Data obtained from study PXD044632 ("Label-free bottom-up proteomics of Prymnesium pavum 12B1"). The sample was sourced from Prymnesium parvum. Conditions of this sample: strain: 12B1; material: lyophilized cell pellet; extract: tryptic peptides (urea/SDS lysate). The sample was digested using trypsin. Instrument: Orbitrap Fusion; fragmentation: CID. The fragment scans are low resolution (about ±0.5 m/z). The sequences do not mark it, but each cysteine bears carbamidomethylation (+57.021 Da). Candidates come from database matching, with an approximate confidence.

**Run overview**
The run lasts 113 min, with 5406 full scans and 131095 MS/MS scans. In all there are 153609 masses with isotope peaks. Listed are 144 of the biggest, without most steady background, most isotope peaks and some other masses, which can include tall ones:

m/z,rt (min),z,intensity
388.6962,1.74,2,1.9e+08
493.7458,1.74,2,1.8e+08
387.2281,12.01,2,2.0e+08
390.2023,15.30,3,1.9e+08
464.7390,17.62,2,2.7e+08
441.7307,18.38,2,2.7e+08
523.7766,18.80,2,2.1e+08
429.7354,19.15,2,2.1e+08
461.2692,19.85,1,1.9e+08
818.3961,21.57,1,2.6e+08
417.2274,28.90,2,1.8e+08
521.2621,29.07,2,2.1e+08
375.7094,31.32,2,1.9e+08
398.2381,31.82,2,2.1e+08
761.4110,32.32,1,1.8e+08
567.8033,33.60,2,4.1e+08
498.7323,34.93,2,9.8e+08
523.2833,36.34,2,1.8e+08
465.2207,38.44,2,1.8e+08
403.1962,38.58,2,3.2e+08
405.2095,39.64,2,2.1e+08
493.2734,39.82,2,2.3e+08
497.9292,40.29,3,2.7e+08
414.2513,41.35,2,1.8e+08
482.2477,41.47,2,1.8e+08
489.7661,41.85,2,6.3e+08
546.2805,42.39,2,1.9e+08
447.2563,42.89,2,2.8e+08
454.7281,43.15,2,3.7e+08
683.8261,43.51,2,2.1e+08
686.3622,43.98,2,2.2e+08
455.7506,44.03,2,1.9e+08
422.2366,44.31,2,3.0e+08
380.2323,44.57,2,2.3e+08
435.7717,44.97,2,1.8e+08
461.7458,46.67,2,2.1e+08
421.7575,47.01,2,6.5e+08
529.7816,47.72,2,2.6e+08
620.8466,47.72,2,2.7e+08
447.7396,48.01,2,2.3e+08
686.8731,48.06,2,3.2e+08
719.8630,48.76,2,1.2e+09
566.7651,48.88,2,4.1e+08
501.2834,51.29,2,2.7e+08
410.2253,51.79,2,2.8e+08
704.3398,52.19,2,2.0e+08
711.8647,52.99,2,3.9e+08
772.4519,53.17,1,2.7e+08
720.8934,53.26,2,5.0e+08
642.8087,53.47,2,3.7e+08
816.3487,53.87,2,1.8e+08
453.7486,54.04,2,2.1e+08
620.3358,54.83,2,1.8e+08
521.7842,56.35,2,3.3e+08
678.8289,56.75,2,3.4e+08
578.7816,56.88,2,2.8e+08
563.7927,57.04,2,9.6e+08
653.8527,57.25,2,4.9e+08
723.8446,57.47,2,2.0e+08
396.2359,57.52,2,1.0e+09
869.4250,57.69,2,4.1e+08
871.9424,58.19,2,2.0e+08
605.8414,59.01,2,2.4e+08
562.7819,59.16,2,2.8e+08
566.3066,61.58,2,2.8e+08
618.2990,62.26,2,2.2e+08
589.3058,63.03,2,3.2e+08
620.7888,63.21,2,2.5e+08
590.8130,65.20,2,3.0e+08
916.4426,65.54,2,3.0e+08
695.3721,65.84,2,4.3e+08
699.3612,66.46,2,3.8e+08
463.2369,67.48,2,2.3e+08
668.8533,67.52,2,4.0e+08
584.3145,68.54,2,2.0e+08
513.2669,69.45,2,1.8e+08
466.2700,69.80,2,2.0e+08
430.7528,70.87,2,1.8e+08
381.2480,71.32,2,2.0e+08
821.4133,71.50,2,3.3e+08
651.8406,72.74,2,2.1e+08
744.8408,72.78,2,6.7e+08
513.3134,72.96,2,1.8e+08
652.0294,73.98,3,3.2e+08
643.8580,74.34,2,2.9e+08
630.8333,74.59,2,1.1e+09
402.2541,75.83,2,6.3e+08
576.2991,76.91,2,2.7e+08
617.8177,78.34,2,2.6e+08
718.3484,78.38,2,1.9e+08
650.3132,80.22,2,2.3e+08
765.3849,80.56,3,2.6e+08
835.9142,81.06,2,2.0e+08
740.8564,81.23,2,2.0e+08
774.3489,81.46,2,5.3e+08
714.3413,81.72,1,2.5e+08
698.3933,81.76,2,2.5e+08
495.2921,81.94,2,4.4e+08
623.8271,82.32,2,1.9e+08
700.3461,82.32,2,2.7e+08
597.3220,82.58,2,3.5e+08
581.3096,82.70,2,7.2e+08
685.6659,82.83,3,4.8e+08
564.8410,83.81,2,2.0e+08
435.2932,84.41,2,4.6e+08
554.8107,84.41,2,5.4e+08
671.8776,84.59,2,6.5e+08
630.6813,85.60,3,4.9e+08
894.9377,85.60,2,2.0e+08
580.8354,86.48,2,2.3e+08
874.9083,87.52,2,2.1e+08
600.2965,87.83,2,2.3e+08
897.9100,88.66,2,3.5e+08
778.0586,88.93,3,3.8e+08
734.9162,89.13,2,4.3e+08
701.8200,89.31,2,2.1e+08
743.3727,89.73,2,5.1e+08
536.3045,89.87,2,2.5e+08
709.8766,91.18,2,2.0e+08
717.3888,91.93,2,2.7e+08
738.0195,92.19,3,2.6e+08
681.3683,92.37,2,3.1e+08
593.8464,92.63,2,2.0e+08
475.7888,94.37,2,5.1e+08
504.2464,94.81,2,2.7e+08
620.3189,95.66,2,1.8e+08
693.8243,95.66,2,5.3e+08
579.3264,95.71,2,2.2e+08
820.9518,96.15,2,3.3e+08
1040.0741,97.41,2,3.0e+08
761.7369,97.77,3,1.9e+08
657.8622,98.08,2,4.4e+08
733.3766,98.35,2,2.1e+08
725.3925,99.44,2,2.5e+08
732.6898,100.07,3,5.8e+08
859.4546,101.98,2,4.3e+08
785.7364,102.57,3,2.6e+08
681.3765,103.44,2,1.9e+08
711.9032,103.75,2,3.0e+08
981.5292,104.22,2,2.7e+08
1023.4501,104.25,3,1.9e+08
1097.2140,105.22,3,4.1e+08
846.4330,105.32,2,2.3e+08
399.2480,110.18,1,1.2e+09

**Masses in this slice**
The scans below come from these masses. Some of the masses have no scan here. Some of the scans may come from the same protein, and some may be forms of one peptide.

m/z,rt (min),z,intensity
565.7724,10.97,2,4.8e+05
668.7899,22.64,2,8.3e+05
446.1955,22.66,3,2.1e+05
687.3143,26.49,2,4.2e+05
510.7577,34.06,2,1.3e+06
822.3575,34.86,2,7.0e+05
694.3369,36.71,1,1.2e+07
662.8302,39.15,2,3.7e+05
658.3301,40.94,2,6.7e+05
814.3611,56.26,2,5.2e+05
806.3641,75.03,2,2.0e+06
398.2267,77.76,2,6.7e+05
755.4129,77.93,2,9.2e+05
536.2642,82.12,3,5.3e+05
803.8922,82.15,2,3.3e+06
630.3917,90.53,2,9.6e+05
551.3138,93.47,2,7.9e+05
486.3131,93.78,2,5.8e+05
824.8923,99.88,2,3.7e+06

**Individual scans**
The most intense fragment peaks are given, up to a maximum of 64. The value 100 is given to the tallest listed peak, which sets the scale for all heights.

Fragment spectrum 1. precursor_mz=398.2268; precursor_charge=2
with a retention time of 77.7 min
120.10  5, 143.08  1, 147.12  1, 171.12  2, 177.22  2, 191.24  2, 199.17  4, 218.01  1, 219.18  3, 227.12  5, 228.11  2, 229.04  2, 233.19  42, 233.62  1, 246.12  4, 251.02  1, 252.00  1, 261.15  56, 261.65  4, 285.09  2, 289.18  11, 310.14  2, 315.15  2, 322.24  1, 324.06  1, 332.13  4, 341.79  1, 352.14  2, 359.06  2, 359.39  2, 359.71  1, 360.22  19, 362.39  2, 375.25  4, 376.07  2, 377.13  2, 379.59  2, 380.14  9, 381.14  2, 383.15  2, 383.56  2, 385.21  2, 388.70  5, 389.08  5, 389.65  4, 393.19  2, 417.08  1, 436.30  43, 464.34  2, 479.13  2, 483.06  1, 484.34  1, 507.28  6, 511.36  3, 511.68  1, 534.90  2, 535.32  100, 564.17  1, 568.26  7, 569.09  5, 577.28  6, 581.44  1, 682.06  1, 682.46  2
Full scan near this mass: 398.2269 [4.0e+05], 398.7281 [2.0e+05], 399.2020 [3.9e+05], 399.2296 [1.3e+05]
Peptide call: LFVFGGR (confidence 0.98)
Interpreted peaks: y5+ = 535.32; b2+ = 261.15; y4+ = 436.30; a2+ = 233.19; b3+ = 360.22; y3+ = 289.18; b4+ = 507.28; imm(F) = 120.10; y6+ = 682.46

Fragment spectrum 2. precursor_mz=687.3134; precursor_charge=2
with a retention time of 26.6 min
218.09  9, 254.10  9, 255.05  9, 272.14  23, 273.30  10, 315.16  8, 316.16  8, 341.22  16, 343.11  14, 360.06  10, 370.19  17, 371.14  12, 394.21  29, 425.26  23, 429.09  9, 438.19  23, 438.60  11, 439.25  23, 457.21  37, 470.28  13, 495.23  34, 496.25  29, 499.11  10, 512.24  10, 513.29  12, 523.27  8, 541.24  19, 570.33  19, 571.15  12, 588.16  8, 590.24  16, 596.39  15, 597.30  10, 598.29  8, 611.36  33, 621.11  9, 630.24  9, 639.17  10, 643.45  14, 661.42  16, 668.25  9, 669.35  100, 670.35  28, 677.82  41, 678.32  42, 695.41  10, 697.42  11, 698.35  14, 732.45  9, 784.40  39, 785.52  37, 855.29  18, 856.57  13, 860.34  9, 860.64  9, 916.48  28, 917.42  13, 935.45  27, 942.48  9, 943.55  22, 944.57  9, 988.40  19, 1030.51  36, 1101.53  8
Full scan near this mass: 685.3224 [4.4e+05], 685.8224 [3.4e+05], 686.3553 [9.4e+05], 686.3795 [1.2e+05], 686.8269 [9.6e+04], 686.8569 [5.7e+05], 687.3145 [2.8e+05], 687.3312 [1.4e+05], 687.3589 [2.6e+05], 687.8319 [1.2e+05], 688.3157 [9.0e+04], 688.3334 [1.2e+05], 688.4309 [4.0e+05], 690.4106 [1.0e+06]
Peptide call: ENAAGAQAAADEAGK (confidence 0.95)
Interpreted peaks: parent-H2O++ = 678.32; b9+ = 784.40; y11++ = 495.23; b5-H2O+ = 425.26; y11+ = 988.40; b10+ = 855.29; y6+ = 590.24; y7+ = 661.42; y9+ = 860.34; y8+ = 732.45; b3+ = 315.16

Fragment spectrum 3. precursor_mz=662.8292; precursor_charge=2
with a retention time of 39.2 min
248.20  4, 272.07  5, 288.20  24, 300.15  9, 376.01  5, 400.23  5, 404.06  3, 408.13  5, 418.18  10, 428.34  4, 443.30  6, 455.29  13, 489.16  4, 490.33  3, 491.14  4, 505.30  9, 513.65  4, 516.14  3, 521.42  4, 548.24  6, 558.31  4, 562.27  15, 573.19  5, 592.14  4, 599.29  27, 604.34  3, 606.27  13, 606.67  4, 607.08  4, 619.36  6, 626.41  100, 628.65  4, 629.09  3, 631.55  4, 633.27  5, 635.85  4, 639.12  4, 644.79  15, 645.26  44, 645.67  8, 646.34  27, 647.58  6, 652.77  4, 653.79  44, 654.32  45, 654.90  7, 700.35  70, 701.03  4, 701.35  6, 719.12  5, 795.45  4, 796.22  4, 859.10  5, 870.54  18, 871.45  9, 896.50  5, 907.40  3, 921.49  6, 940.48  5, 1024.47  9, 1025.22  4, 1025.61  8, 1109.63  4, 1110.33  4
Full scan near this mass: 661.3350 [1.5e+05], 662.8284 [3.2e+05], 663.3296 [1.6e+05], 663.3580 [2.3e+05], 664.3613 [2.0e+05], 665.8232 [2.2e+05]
Peptide call: GASSTDTVTSGLTK (confidence 0.99)
Interpreted peaks: parent-H2O++ = 653.79; y12++ = 599.29; y6+ = 606.27; y4+ = 418.18; y5+ = 505.30; y9+ = 921.49; y4-H2O+ = 400.23; a6+ = 491.14; y2+ = 248.20; y11+ = 1109.63; b10+ = 907.40; b5+ = 404.06

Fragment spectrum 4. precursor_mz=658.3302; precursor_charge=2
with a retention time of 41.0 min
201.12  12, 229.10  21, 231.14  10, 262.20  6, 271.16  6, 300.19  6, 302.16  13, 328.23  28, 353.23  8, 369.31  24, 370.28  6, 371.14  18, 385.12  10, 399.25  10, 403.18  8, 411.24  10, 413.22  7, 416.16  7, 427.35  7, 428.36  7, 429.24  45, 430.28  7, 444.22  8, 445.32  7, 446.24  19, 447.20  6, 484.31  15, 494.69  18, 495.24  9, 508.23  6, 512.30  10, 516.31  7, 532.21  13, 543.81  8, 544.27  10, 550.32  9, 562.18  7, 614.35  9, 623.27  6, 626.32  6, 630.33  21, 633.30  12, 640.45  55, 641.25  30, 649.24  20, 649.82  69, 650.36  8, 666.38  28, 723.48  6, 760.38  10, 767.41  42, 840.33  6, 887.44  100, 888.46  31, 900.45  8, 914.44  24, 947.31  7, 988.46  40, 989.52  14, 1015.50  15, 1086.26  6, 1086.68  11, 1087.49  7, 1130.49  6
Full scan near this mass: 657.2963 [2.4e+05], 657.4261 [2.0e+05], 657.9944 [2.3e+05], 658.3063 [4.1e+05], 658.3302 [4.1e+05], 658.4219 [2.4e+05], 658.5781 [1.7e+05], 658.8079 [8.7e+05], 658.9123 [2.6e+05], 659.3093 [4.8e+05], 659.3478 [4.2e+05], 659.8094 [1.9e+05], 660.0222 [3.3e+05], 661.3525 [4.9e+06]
Peptide call: no confident match

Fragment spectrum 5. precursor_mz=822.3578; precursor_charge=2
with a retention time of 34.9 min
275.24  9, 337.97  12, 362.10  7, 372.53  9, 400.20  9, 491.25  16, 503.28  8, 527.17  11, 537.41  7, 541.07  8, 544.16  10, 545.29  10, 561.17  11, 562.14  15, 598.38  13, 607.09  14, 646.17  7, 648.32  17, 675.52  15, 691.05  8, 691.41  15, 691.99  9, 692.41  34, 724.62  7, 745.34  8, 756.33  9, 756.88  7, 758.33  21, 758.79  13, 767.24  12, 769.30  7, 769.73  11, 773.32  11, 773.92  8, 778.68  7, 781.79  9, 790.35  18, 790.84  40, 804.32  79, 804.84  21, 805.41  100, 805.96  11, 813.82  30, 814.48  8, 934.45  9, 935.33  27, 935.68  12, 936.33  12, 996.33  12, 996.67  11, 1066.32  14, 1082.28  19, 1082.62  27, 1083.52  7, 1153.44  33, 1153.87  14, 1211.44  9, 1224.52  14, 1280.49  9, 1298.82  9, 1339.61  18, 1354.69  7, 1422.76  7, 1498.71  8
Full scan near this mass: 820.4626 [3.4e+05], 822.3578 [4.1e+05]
Peptide call: TGM(ox)NAAM(ox)GSVMQSAAGK (confidence 0.98)
Interpreted peaks: y7+ = 692.41; y12+ = 1153.44; y10+ or b10-NH3+ = 935.33; y11+ = 1082.62; b5+ = 491.25; b6+ = 562.14; y13+ = 1224.52; b11-NH3+ = 1066.32; y8-H2O+ = 773.32; y6+ = 561.17; b6-H2O+ or y6-NH3+ = 544.16; b10-H2O+ = 934.45; b13-H2O+ = 1280.49; b12+ = 1211.44; y3+ = 275.24; b7-H2O+ = 691.05; b15-H2O+ = 1422.76

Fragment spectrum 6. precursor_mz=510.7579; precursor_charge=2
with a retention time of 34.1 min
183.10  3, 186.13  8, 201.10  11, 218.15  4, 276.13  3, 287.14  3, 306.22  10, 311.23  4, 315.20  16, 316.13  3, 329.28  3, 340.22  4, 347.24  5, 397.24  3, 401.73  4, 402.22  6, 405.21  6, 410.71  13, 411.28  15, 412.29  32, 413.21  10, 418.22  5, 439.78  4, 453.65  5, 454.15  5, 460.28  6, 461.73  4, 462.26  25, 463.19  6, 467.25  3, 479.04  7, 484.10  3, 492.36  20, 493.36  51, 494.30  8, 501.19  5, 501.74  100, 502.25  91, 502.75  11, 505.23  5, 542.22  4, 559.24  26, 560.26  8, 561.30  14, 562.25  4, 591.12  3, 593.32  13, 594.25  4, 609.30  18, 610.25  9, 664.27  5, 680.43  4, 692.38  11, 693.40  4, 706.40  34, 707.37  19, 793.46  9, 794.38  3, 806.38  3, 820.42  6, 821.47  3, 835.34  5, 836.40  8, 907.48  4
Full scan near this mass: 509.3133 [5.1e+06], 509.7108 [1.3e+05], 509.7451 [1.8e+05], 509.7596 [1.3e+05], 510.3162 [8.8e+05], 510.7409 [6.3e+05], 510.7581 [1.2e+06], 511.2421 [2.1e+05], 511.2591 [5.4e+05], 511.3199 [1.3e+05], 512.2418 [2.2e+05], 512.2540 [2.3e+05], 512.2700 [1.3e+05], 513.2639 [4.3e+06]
Peptide call: LSQMVDATR (confidence 0.99)
Interpreted peaks: parent-H2O++ = 501.74; b5+ = 559.24; y4+ = 462.26; y5+ = 561.30; y7++ = 410.71; b2+ = 201.10; y6+ = 692.38; b5+ isotope = 560.26; b4+ = 460.28; y4+ isotope = 463.19; y7+ = 820.42; y3+ = 347.24; y6+ isotope = 693.40; y8+ = 907.48; b5-NH3+ = 542.22; b3-H2O+ = 311.23; y5+ isotope = 562.25; y2+ = 276.13; y7+ isotope = 821.47; b2-H2O+ = 183.10

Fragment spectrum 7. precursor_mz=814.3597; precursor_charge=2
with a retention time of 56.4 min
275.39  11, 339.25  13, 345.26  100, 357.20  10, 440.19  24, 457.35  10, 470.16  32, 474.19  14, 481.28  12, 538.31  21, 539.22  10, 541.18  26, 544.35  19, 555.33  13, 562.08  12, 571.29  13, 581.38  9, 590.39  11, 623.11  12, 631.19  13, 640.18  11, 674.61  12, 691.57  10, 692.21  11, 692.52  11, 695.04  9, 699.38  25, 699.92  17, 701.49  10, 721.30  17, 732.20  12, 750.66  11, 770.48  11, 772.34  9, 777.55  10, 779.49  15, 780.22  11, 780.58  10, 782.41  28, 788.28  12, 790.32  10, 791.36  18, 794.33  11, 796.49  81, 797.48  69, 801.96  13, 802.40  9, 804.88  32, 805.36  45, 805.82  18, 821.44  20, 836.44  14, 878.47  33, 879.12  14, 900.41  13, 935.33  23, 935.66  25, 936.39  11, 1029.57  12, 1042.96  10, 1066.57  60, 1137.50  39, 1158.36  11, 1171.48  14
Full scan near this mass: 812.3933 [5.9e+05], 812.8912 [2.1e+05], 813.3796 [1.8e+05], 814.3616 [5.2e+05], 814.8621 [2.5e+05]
Compared with scan 5, this peptide measures about 16.00 Da lighter. The peaks in common include that scan's b6+ and y7+. Shifted by that mass: that scan's y11+ to 1066.57, y12+ to 1137.50.
Peptide call: TGM(ox)NAAMGSVMQSAAGK (confidence 0.90)
Interpreted peaks: y11+ = 1066.57; parent-H2O++ = 805.36; y12+ = 1137.50; y9+ = 878.47; y10+ = 935.33; b6-H2O+ or y6-NH3+ = 544.35; y8+ = 791.36; b5-NH3+ = 474.19; b8-H2O+ = 732.20; b6+ = 562.08; y7+ = 692.21

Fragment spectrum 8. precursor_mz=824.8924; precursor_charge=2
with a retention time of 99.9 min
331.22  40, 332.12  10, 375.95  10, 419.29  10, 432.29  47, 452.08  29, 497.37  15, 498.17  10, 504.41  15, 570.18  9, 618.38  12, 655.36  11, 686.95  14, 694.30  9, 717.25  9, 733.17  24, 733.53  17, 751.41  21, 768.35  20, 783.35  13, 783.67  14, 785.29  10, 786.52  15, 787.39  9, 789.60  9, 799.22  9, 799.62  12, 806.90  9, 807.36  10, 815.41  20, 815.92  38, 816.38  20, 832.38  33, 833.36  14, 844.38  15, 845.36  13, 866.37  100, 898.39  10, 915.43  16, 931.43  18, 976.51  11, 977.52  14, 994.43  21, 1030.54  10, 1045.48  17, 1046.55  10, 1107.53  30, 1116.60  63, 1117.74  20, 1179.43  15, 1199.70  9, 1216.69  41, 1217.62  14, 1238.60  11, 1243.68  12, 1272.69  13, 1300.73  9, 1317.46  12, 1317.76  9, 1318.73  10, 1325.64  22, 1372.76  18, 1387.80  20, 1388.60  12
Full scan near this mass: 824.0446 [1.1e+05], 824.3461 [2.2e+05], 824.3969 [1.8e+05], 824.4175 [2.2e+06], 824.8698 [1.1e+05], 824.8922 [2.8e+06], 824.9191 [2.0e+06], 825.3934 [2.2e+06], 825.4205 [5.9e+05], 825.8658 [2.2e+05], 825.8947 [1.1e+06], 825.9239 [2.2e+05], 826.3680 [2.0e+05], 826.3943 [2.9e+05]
Peptide call: unknown

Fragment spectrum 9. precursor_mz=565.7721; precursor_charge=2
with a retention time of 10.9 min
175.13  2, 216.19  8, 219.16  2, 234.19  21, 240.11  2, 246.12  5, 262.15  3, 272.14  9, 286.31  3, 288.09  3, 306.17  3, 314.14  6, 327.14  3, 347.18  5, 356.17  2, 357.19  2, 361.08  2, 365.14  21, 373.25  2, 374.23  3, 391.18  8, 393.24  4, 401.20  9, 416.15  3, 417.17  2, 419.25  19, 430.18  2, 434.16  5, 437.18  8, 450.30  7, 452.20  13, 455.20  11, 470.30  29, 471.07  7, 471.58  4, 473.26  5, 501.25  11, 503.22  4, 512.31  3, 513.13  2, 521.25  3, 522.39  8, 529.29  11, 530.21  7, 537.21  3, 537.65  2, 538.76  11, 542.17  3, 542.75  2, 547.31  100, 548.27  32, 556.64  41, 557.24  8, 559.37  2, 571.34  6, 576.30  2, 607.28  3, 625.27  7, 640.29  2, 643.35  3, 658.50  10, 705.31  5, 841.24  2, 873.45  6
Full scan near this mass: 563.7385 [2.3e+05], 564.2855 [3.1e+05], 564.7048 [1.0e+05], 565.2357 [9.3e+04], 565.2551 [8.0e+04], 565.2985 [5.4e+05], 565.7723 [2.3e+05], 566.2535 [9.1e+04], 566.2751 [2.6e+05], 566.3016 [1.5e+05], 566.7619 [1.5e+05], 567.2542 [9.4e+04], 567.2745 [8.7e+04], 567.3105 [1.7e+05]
Peptide call: EQSQSTPTPR (confidence 0.99)
Interpreted peaks: parent-H2O++ = 556.64; y4+ = 470.30; y4-H2O+ = 452.20; y9++ = 501.25; b4-H2O+ = 455.20; y6+ = 658.50; y2+ = 272.14; y5+ = 571.34; y8+ = 873.45; b4+ = 473.26; b6-H2O+ = 643.35; b3-H2O+ = 327.14; b5-H2O+ = 542.17; b2-H2O+ = 240.11; y3+ = 373.25; y1+ = 175.13; y3-NH3+ = 356.17; y6-H2O+ = 640.29

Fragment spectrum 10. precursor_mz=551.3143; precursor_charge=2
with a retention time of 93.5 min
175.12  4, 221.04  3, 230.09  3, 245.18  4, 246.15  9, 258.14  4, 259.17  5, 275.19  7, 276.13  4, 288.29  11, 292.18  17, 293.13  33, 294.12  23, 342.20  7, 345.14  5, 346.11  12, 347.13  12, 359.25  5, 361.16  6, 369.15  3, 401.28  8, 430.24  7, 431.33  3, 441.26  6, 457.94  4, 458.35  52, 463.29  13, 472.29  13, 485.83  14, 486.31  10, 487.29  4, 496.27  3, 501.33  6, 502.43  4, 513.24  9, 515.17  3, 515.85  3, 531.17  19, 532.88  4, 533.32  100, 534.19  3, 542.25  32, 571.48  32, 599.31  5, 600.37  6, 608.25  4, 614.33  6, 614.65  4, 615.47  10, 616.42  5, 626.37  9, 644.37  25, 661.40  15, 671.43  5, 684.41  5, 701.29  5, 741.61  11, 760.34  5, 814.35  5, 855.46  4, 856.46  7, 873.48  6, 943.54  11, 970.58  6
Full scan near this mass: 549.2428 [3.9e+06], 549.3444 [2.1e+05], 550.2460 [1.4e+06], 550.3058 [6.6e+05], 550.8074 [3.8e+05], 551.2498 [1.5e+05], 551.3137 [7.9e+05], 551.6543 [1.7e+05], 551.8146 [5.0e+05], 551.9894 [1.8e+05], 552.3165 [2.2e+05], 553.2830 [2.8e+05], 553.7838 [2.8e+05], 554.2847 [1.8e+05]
Peptide call: ASSDGLIGLLR (confidence 0.99)
Interpreted peaks: y4+ = 458.35; parent-H2O++ = 542.25; y5+ = 571.48; b7+ = 644.37; b6+ = 531.17; y9-H2O++ = 463.29; y9++ = 472.29; y7+ = 741.61; y9+ = 943.54; y2+ = 288.29; b7-H2O+ = 626.37; b6-H2O+ = 513.24; b3+ = 246.15; y3+ = 401.28; b4+ = 361.16; y4-NH3+ = 441.26; y1+ = 175.12; y10++ = 515.85

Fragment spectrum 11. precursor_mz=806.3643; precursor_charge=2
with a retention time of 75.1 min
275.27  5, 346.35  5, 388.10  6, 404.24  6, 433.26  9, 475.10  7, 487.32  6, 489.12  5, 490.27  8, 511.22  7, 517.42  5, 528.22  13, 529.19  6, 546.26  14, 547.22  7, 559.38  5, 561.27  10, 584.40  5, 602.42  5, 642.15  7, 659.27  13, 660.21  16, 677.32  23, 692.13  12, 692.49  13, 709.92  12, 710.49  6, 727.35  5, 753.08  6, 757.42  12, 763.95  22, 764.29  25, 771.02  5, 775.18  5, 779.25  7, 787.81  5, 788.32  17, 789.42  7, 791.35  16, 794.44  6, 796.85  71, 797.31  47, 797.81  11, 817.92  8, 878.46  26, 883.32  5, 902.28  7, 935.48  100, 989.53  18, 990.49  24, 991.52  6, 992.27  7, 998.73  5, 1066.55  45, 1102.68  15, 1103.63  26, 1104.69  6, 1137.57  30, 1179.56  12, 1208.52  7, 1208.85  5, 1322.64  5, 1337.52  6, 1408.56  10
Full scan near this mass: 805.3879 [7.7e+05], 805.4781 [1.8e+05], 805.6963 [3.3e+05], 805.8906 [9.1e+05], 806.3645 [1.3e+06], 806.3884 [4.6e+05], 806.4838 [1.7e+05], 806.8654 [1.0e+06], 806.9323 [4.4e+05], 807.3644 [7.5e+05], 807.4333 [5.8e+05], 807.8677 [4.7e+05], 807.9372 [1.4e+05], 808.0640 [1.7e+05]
Relative to scan 7, this peptide measures about 15.99 Da lighter. The peaks in common include that scan's y7+, y8+, y9+, y10+, y11+ and y12+. Shifted by that mass: scan 7's b6+ to 546.26.
Peptide call: TGMNAAMGSVMQSAAGK (confidence 0.99)
Interpreted peaks: y10+ = 935.48; parent-H2O++ = 797.31; y11+ = 1066.55; y12+ = 1137.57; y9+ = 878.46; b7+ = 677.32; y8+ = 791.35; b7-NH3+ = 660.21; b6+ = 546.26; b6-H2O+ = 528.22; y7+ = 692.49; b7-H2O+ = 659.27; b12+ = 1179.56; y6+ = 561.27; b15+ = 1408.56; y5+ = 433.26; b5+ = 475.10; b6+ isotope = 547.22; y13+ = 1208.52; b14+ = 1337.52; b4+ = 404.24; y15++ = 727.35; y4+ = 346.35; y14+ = 1322.64; y3+ = 275.27

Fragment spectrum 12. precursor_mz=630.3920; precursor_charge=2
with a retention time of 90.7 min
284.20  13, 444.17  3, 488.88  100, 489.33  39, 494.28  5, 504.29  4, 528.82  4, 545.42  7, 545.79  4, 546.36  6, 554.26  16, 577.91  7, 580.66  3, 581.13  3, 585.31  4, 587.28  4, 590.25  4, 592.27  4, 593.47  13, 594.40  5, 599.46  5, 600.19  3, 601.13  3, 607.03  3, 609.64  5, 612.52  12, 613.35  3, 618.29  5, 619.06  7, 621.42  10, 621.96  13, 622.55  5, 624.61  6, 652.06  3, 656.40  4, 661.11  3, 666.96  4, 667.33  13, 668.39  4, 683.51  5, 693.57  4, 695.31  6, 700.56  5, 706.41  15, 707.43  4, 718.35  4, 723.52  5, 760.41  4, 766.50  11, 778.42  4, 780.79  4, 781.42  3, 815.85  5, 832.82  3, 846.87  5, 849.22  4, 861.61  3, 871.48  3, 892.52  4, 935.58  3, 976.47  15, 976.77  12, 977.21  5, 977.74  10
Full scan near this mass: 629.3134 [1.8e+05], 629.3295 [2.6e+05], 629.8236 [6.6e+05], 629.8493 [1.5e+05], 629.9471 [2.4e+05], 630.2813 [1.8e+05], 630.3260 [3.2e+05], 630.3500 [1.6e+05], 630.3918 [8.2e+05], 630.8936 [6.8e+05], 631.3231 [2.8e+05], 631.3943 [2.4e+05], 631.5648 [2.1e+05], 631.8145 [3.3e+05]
Peptide call: AVIPLVLPAGGPR (confidence 0.99)
Interpreted peaks: y10++ = 488.88; y6+ = 554.26; y10+ = 976.47; b7+ = 706.41; b3+ = 284.20; y7+ = 667.33; b6+ = 593.47; y8+ = 766.50; parent-H2O++ = 621.42; b6+ isotope = 594.40; b5+ = 494.28; b7+ isotope = 707.43; y7+ isotope = 668.39

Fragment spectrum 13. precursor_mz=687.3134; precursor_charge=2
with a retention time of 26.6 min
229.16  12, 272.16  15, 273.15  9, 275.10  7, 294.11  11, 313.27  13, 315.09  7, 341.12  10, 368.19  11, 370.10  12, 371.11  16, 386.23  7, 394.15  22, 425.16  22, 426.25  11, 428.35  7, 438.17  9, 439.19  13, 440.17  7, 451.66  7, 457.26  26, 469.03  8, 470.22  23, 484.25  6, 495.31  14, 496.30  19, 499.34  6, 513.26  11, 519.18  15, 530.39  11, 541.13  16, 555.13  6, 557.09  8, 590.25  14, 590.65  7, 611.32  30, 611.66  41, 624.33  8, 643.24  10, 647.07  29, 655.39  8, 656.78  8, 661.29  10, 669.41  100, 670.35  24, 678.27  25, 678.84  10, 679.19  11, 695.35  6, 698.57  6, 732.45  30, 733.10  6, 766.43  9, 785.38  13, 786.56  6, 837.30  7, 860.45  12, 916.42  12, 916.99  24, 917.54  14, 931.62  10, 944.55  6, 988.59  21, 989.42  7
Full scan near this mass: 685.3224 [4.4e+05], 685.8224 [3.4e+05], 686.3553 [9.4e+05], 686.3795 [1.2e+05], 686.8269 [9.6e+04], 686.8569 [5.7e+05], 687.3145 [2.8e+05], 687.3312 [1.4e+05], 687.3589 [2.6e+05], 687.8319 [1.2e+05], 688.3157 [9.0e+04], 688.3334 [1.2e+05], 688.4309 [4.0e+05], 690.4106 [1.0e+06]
The same precursor as scan 2 and at about the same time. The peaks in common include that scan's b3+, y6+, y7+, y8+, y9+ and y11+.
Peptide call: ENAAGAQAAADEAGK (confidence 0.99)
Interpreted peaks: y8+ = 732.45; parent-H2O++ = 678.27; b5-H2O+ = 425.16; y11+ = 988.59; b6-H2O+ = 496.30; y5+ = 519.18; y6+ = 590.25; y9+ = 860.45; y12++ = 530.39; b4-H2O+ = 368.19; y7+ = 661.29; y10+ = 931.62; b9-H2O+ = 766.43; b7-H2O+ = 624.33; y3+ = 275.10; y11+ isotope = 989.42; b10-H2O+ = 837.30; b3+ = 315.09; b8-H2O+ = 695.35

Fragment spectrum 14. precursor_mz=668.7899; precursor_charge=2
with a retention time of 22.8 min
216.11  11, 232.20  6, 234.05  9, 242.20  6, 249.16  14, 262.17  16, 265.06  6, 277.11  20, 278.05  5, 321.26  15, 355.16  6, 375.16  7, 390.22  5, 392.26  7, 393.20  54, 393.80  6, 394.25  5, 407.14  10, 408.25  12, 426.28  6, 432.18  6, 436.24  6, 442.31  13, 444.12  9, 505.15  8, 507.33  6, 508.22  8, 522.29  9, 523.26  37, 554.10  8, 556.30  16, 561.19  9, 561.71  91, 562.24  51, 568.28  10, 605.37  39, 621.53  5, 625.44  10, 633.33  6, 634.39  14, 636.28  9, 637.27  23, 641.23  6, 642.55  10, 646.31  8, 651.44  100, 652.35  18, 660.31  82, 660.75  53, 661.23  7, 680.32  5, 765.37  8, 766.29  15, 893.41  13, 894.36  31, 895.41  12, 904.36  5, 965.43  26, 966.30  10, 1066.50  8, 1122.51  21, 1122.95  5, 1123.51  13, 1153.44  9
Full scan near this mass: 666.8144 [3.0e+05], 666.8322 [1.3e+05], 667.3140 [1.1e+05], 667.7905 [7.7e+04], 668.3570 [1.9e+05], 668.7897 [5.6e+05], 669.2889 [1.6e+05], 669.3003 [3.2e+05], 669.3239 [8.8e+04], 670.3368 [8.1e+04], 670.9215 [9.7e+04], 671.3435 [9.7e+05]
Peptide call: SPSTAQEENSMR (confidence 0.99)
Interpreted peaks: y3+ = 393.20; parent-NH3++ = 660.75; y7+ = 893.41; y11++ = 625.44; b5+ = 444.12; y5+ = 636.28; y6+ = 765.37; y3-H2O+ = 375.16; y4+ = 507.33; b5-H2O+ = 426.28; b4-H2O+ = 355.16

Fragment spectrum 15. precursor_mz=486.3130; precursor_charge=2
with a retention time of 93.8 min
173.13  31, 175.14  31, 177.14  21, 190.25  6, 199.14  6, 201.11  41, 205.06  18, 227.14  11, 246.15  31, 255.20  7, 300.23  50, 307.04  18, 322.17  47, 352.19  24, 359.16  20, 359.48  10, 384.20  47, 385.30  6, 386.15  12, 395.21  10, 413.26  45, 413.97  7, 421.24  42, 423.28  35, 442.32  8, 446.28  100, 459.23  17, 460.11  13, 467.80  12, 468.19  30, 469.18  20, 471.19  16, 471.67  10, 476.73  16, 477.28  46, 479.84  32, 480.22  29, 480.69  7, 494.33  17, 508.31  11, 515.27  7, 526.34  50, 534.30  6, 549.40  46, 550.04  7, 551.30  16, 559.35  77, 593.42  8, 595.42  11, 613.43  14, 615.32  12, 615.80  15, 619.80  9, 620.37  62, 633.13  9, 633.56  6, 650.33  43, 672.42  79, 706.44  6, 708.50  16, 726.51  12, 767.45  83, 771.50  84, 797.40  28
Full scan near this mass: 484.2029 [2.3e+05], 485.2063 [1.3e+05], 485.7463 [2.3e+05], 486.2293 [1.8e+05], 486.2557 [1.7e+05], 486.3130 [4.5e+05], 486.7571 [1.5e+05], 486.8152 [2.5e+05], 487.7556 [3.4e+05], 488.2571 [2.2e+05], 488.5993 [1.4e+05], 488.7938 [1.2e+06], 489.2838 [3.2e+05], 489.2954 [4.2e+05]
Peptide call: SLVLLSLAR (confidence 0.99)
Interpreted peaks: y4+ = 446.28; y7+ = 771.50; y6+ = 672.42; y5+ = 559.35; b3+ = 300.23; b5+ = 526.34; parent-H2O++ = 477.28; b4+ = 413.26; b2+ = 201.11; y1+ = 175.14; y2+ = 246.15; a2+ = 173.13; b8+ = 797.40; y3+ = 359.16; b7-H2O+ = 708.50; b6+ = 613.43; b7+ = 726.51; b5-H2O+ = 508.31; b6-H2O+ = 595.42; b4-H2O+ = 395.21

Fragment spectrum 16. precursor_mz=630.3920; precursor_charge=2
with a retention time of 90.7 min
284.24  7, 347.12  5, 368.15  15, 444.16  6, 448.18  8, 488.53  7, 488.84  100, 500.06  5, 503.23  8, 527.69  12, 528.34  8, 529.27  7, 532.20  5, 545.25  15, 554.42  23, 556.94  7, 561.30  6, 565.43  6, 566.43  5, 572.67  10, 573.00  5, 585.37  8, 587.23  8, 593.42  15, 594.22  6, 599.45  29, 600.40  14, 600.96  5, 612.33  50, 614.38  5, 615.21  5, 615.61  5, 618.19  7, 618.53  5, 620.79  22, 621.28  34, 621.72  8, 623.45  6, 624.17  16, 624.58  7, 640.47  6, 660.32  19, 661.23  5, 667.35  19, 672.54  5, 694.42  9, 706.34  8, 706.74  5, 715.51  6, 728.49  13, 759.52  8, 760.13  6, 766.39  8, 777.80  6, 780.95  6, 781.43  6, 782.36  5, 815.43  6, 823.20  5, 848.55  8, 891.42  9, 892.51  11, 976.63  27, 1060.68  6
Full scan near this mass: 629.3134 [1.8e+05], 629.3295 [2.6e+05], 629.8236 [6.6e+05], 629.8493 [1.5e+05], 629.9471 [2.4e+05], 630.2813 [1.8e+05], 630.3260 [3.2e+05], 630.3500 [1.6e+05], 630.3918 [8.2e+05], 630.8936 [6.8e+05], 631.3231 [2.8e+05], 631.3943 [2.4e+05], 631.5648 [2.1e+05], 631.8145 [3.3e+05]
The same precursor as scan 12 and at about the same time. Shared peaks include that scan's b3+, b6+, y6+, y7+, y8+, y10+ and y10++.
Peptide call: AVIPLVLPAGGPR (confidence 0.90)
Interpreted peaks: y10++ = 488.84; parent-H2O++ = 621.28; y10+ = 976.63; y6+ = 554.42; y7+ = 667.35; y4-H2O+ = 368.15; b6+ = 593.42; y8+ = 766.39; b3+ = 284.24; a6+ = 565.43; b6+ isotope = 594.22

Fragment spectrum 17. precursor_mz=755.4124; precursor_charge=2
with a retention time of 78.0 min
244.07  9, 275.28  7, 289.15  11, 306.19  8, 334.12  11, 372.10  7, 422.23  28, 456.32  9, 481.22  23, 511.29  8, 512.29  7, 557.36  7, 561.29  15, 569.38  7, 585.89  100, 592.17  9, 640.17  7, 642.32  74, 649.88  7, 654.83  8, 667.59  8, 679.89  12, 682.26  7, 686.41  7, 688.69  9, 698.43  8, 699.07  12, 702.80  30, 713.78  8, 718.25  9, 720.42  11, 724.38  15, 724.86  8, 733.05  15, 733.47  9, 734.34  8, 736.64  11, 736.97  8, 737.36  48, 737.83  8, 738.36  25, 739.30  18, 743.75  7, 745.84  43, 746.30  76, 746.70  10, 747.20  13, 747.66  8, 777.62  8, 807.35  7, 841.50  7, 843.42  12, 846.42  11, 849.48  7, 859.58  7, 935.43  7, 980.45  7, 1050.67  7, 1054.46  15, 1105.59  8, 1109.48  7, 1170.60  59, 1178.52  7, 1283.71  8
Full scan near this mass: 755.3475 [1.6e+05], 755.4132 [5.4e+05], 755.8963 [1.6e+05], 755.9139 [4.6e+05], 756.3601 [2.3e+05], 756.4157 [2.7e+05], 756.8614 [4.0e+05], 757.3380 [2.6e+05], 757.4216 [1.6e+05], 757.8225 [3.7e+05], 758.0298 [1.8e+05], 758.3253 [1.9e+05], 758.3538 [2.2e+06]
Peptide call: LILPETGNDTPIAR (confidence 0.99)
Interpreted peaks: y11++ = 585.89; parent-H2O++ = 746.30; y12++ = 642.32; y11+ = 1170.60; y8++ = 422.23; b7+ = 724.38; b10+ = 1054.46; y13++ = 699.07; y8+ = 843.42; y4+ = 456.32; y12+ = 1283.71; b6+ = 667.59; b9-H2O+ = 935.43; y5+ = 557.36

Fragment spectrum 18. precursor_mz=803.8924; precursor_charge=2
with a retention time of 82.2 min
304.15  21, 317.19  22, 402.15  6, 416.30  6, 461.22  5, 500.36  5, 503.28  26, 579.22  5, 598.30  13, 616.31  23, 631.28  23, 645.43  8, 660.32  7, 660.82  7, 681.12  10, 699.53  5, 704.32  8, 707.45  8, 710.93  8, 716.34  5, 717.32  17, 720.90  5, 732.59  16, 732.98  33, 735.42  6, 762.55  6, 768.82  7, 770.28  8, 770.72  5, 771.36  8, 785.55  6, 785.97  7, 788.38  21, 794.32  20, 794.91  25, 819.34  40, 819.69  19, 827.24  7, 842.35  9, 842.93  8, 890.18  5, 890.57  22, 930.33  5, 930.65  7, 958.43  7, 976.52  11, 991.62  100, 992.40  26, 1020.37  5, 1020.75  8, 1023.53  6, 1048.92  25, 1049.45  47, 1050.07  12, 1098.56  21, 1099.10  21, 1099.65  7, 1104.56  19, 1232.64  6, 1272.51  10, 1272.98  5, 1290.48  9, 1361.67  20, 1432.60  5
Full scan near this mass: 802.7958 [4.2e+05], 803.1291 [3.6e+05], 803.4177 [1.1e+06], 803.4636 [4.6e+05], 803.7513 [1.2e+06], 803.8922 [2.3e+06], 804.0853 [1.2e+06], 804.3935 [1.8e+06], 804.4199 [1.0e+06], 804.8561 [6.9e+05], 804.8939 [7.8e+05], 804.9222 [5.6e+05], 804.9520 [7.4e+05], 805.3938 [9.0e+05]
Peptide call: DATSQITAGMQSVAAR (confidence 0.99)
Interpreted peaks: y10+ = 991.62; y8+ = 819.34; y5+ or b5+ = 503.28; parent-H2O++ = 794.91; b6+ = 616.31; y6+ = 631.28; y9+ = 890.57; y3+ = 317.19; b8+ = 788.38; b14+ = 1361.67; y11+ or b11+ = 1104.56; b7+ = 717.32; b6-H2O+ = 598.30; b10+ = 976.52; b13-H2O+ = 1272.51; b13+ = 1290.48; b8-NH3+ = 771.36; y14++ = 710.93; b8-H2O+ = 770.28; y13++ = 660.32; b10-H2O+ = 958.43; y7+ = 762.55; y12+ = 1232.64; y4+ = 416.30; b15+ = 1432.60

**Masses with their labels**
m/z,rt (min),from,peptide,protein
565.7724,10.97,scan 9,EQSQSTPTPR,Myosin motor domain-containing protein (A0AB34JGY1)
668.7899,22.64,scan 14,SPSTAQEENSMR,Myosin motor domain-containing protein (A0AB34JGY1)
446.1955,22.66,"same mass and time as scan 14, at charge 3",SPSTAQEENSMR,Myosin motor domain-containing protein (A0AB34JGY1)
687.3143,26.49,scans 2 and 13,ENAAGAQAAADEAGK,Uncharacterized protein (A0AB34J4I1)
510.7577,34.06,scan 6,LSQMVDATR,Uncharacterized protein (A0AB34J928)
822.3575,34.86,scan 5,TGM(ox)NAAM(ox)GSVMQSAAGK,Golgi apparatus membrane protein TVP23 homolog (A0AB34IUE5)
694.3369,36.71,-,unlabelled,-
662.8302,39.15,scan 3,GASSTDTVTSGLTK,Uncharacterized protein (A0AB34J4I1)
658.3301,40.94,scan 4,unlabelled,-
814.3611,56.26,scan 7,TGM(ox)NAAMGSVMQSAAGK,Golgi apparatus membrane protein TVP23 homolog (A0AB34IUE5)
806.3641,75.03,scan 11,TGMNAAMGSVMQSAAGK,Golgi apparatus membrane protein TVP23 homolog (A0AB34IUE5)
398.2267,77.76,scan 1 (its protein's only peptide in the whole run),LFVFGGR,Voltage-dependent L-type calcium channel subunit alpha (A0AB34IIK8) (rests on one peptide)
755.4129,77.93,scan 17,LILPETGNDTPIAR,Uncharacterized protein (A0AB34J4I1)
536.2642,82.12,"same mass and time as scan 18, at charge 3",DATSQITAGMQSVAAR,Golgi apparatus membrane protein TVP23 homolog (A0AB34IUE5)
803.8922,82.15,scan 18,DATSQITAGMQSVAAR,Golgi apparatus membrane protein TVP23 homolog (A0AB34IUE5)
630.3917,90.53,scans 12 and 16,AVIPLVLPAGGPR,Myosin motor domain-containing protein (A0AB34JGY1)
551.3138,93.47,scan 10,ASSDGLIGLLR,Myosin motor domain-containing protein (A0AB34JGY1)
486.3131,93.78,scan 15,SLVLLSLAR,Myosin motor domain-containing protein (A0AB34JGY1)
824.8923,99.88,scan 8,unlabelled,-

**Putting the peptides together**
- Scans 2, 3, 13 and 17: 3 peptides of Uncharacterized protein (AB1Y20_005499, A0AB34J4I1). These scans cover residues 449-463, 2066-2079 and 2767-2780 of its 2855 residues.
- Scans 5, 7, 11 and 18: 2 peptides of Golgi apparatus membrane protein TVP23 homolog (AB1Y20_008780, A0AB34IUE5). These scans cover residues 171-203 of its 208 residues.
- Scans 9, 10, 12, 14, 15 and 16: 5 peptides of Myosin motor domain-containing protein (AB1Y20_023412, A0AB34JGY1). These scans cover residues 877-886, 901-912, 970-980, 1541-1553 and 1839-1847 of its 2295 residues.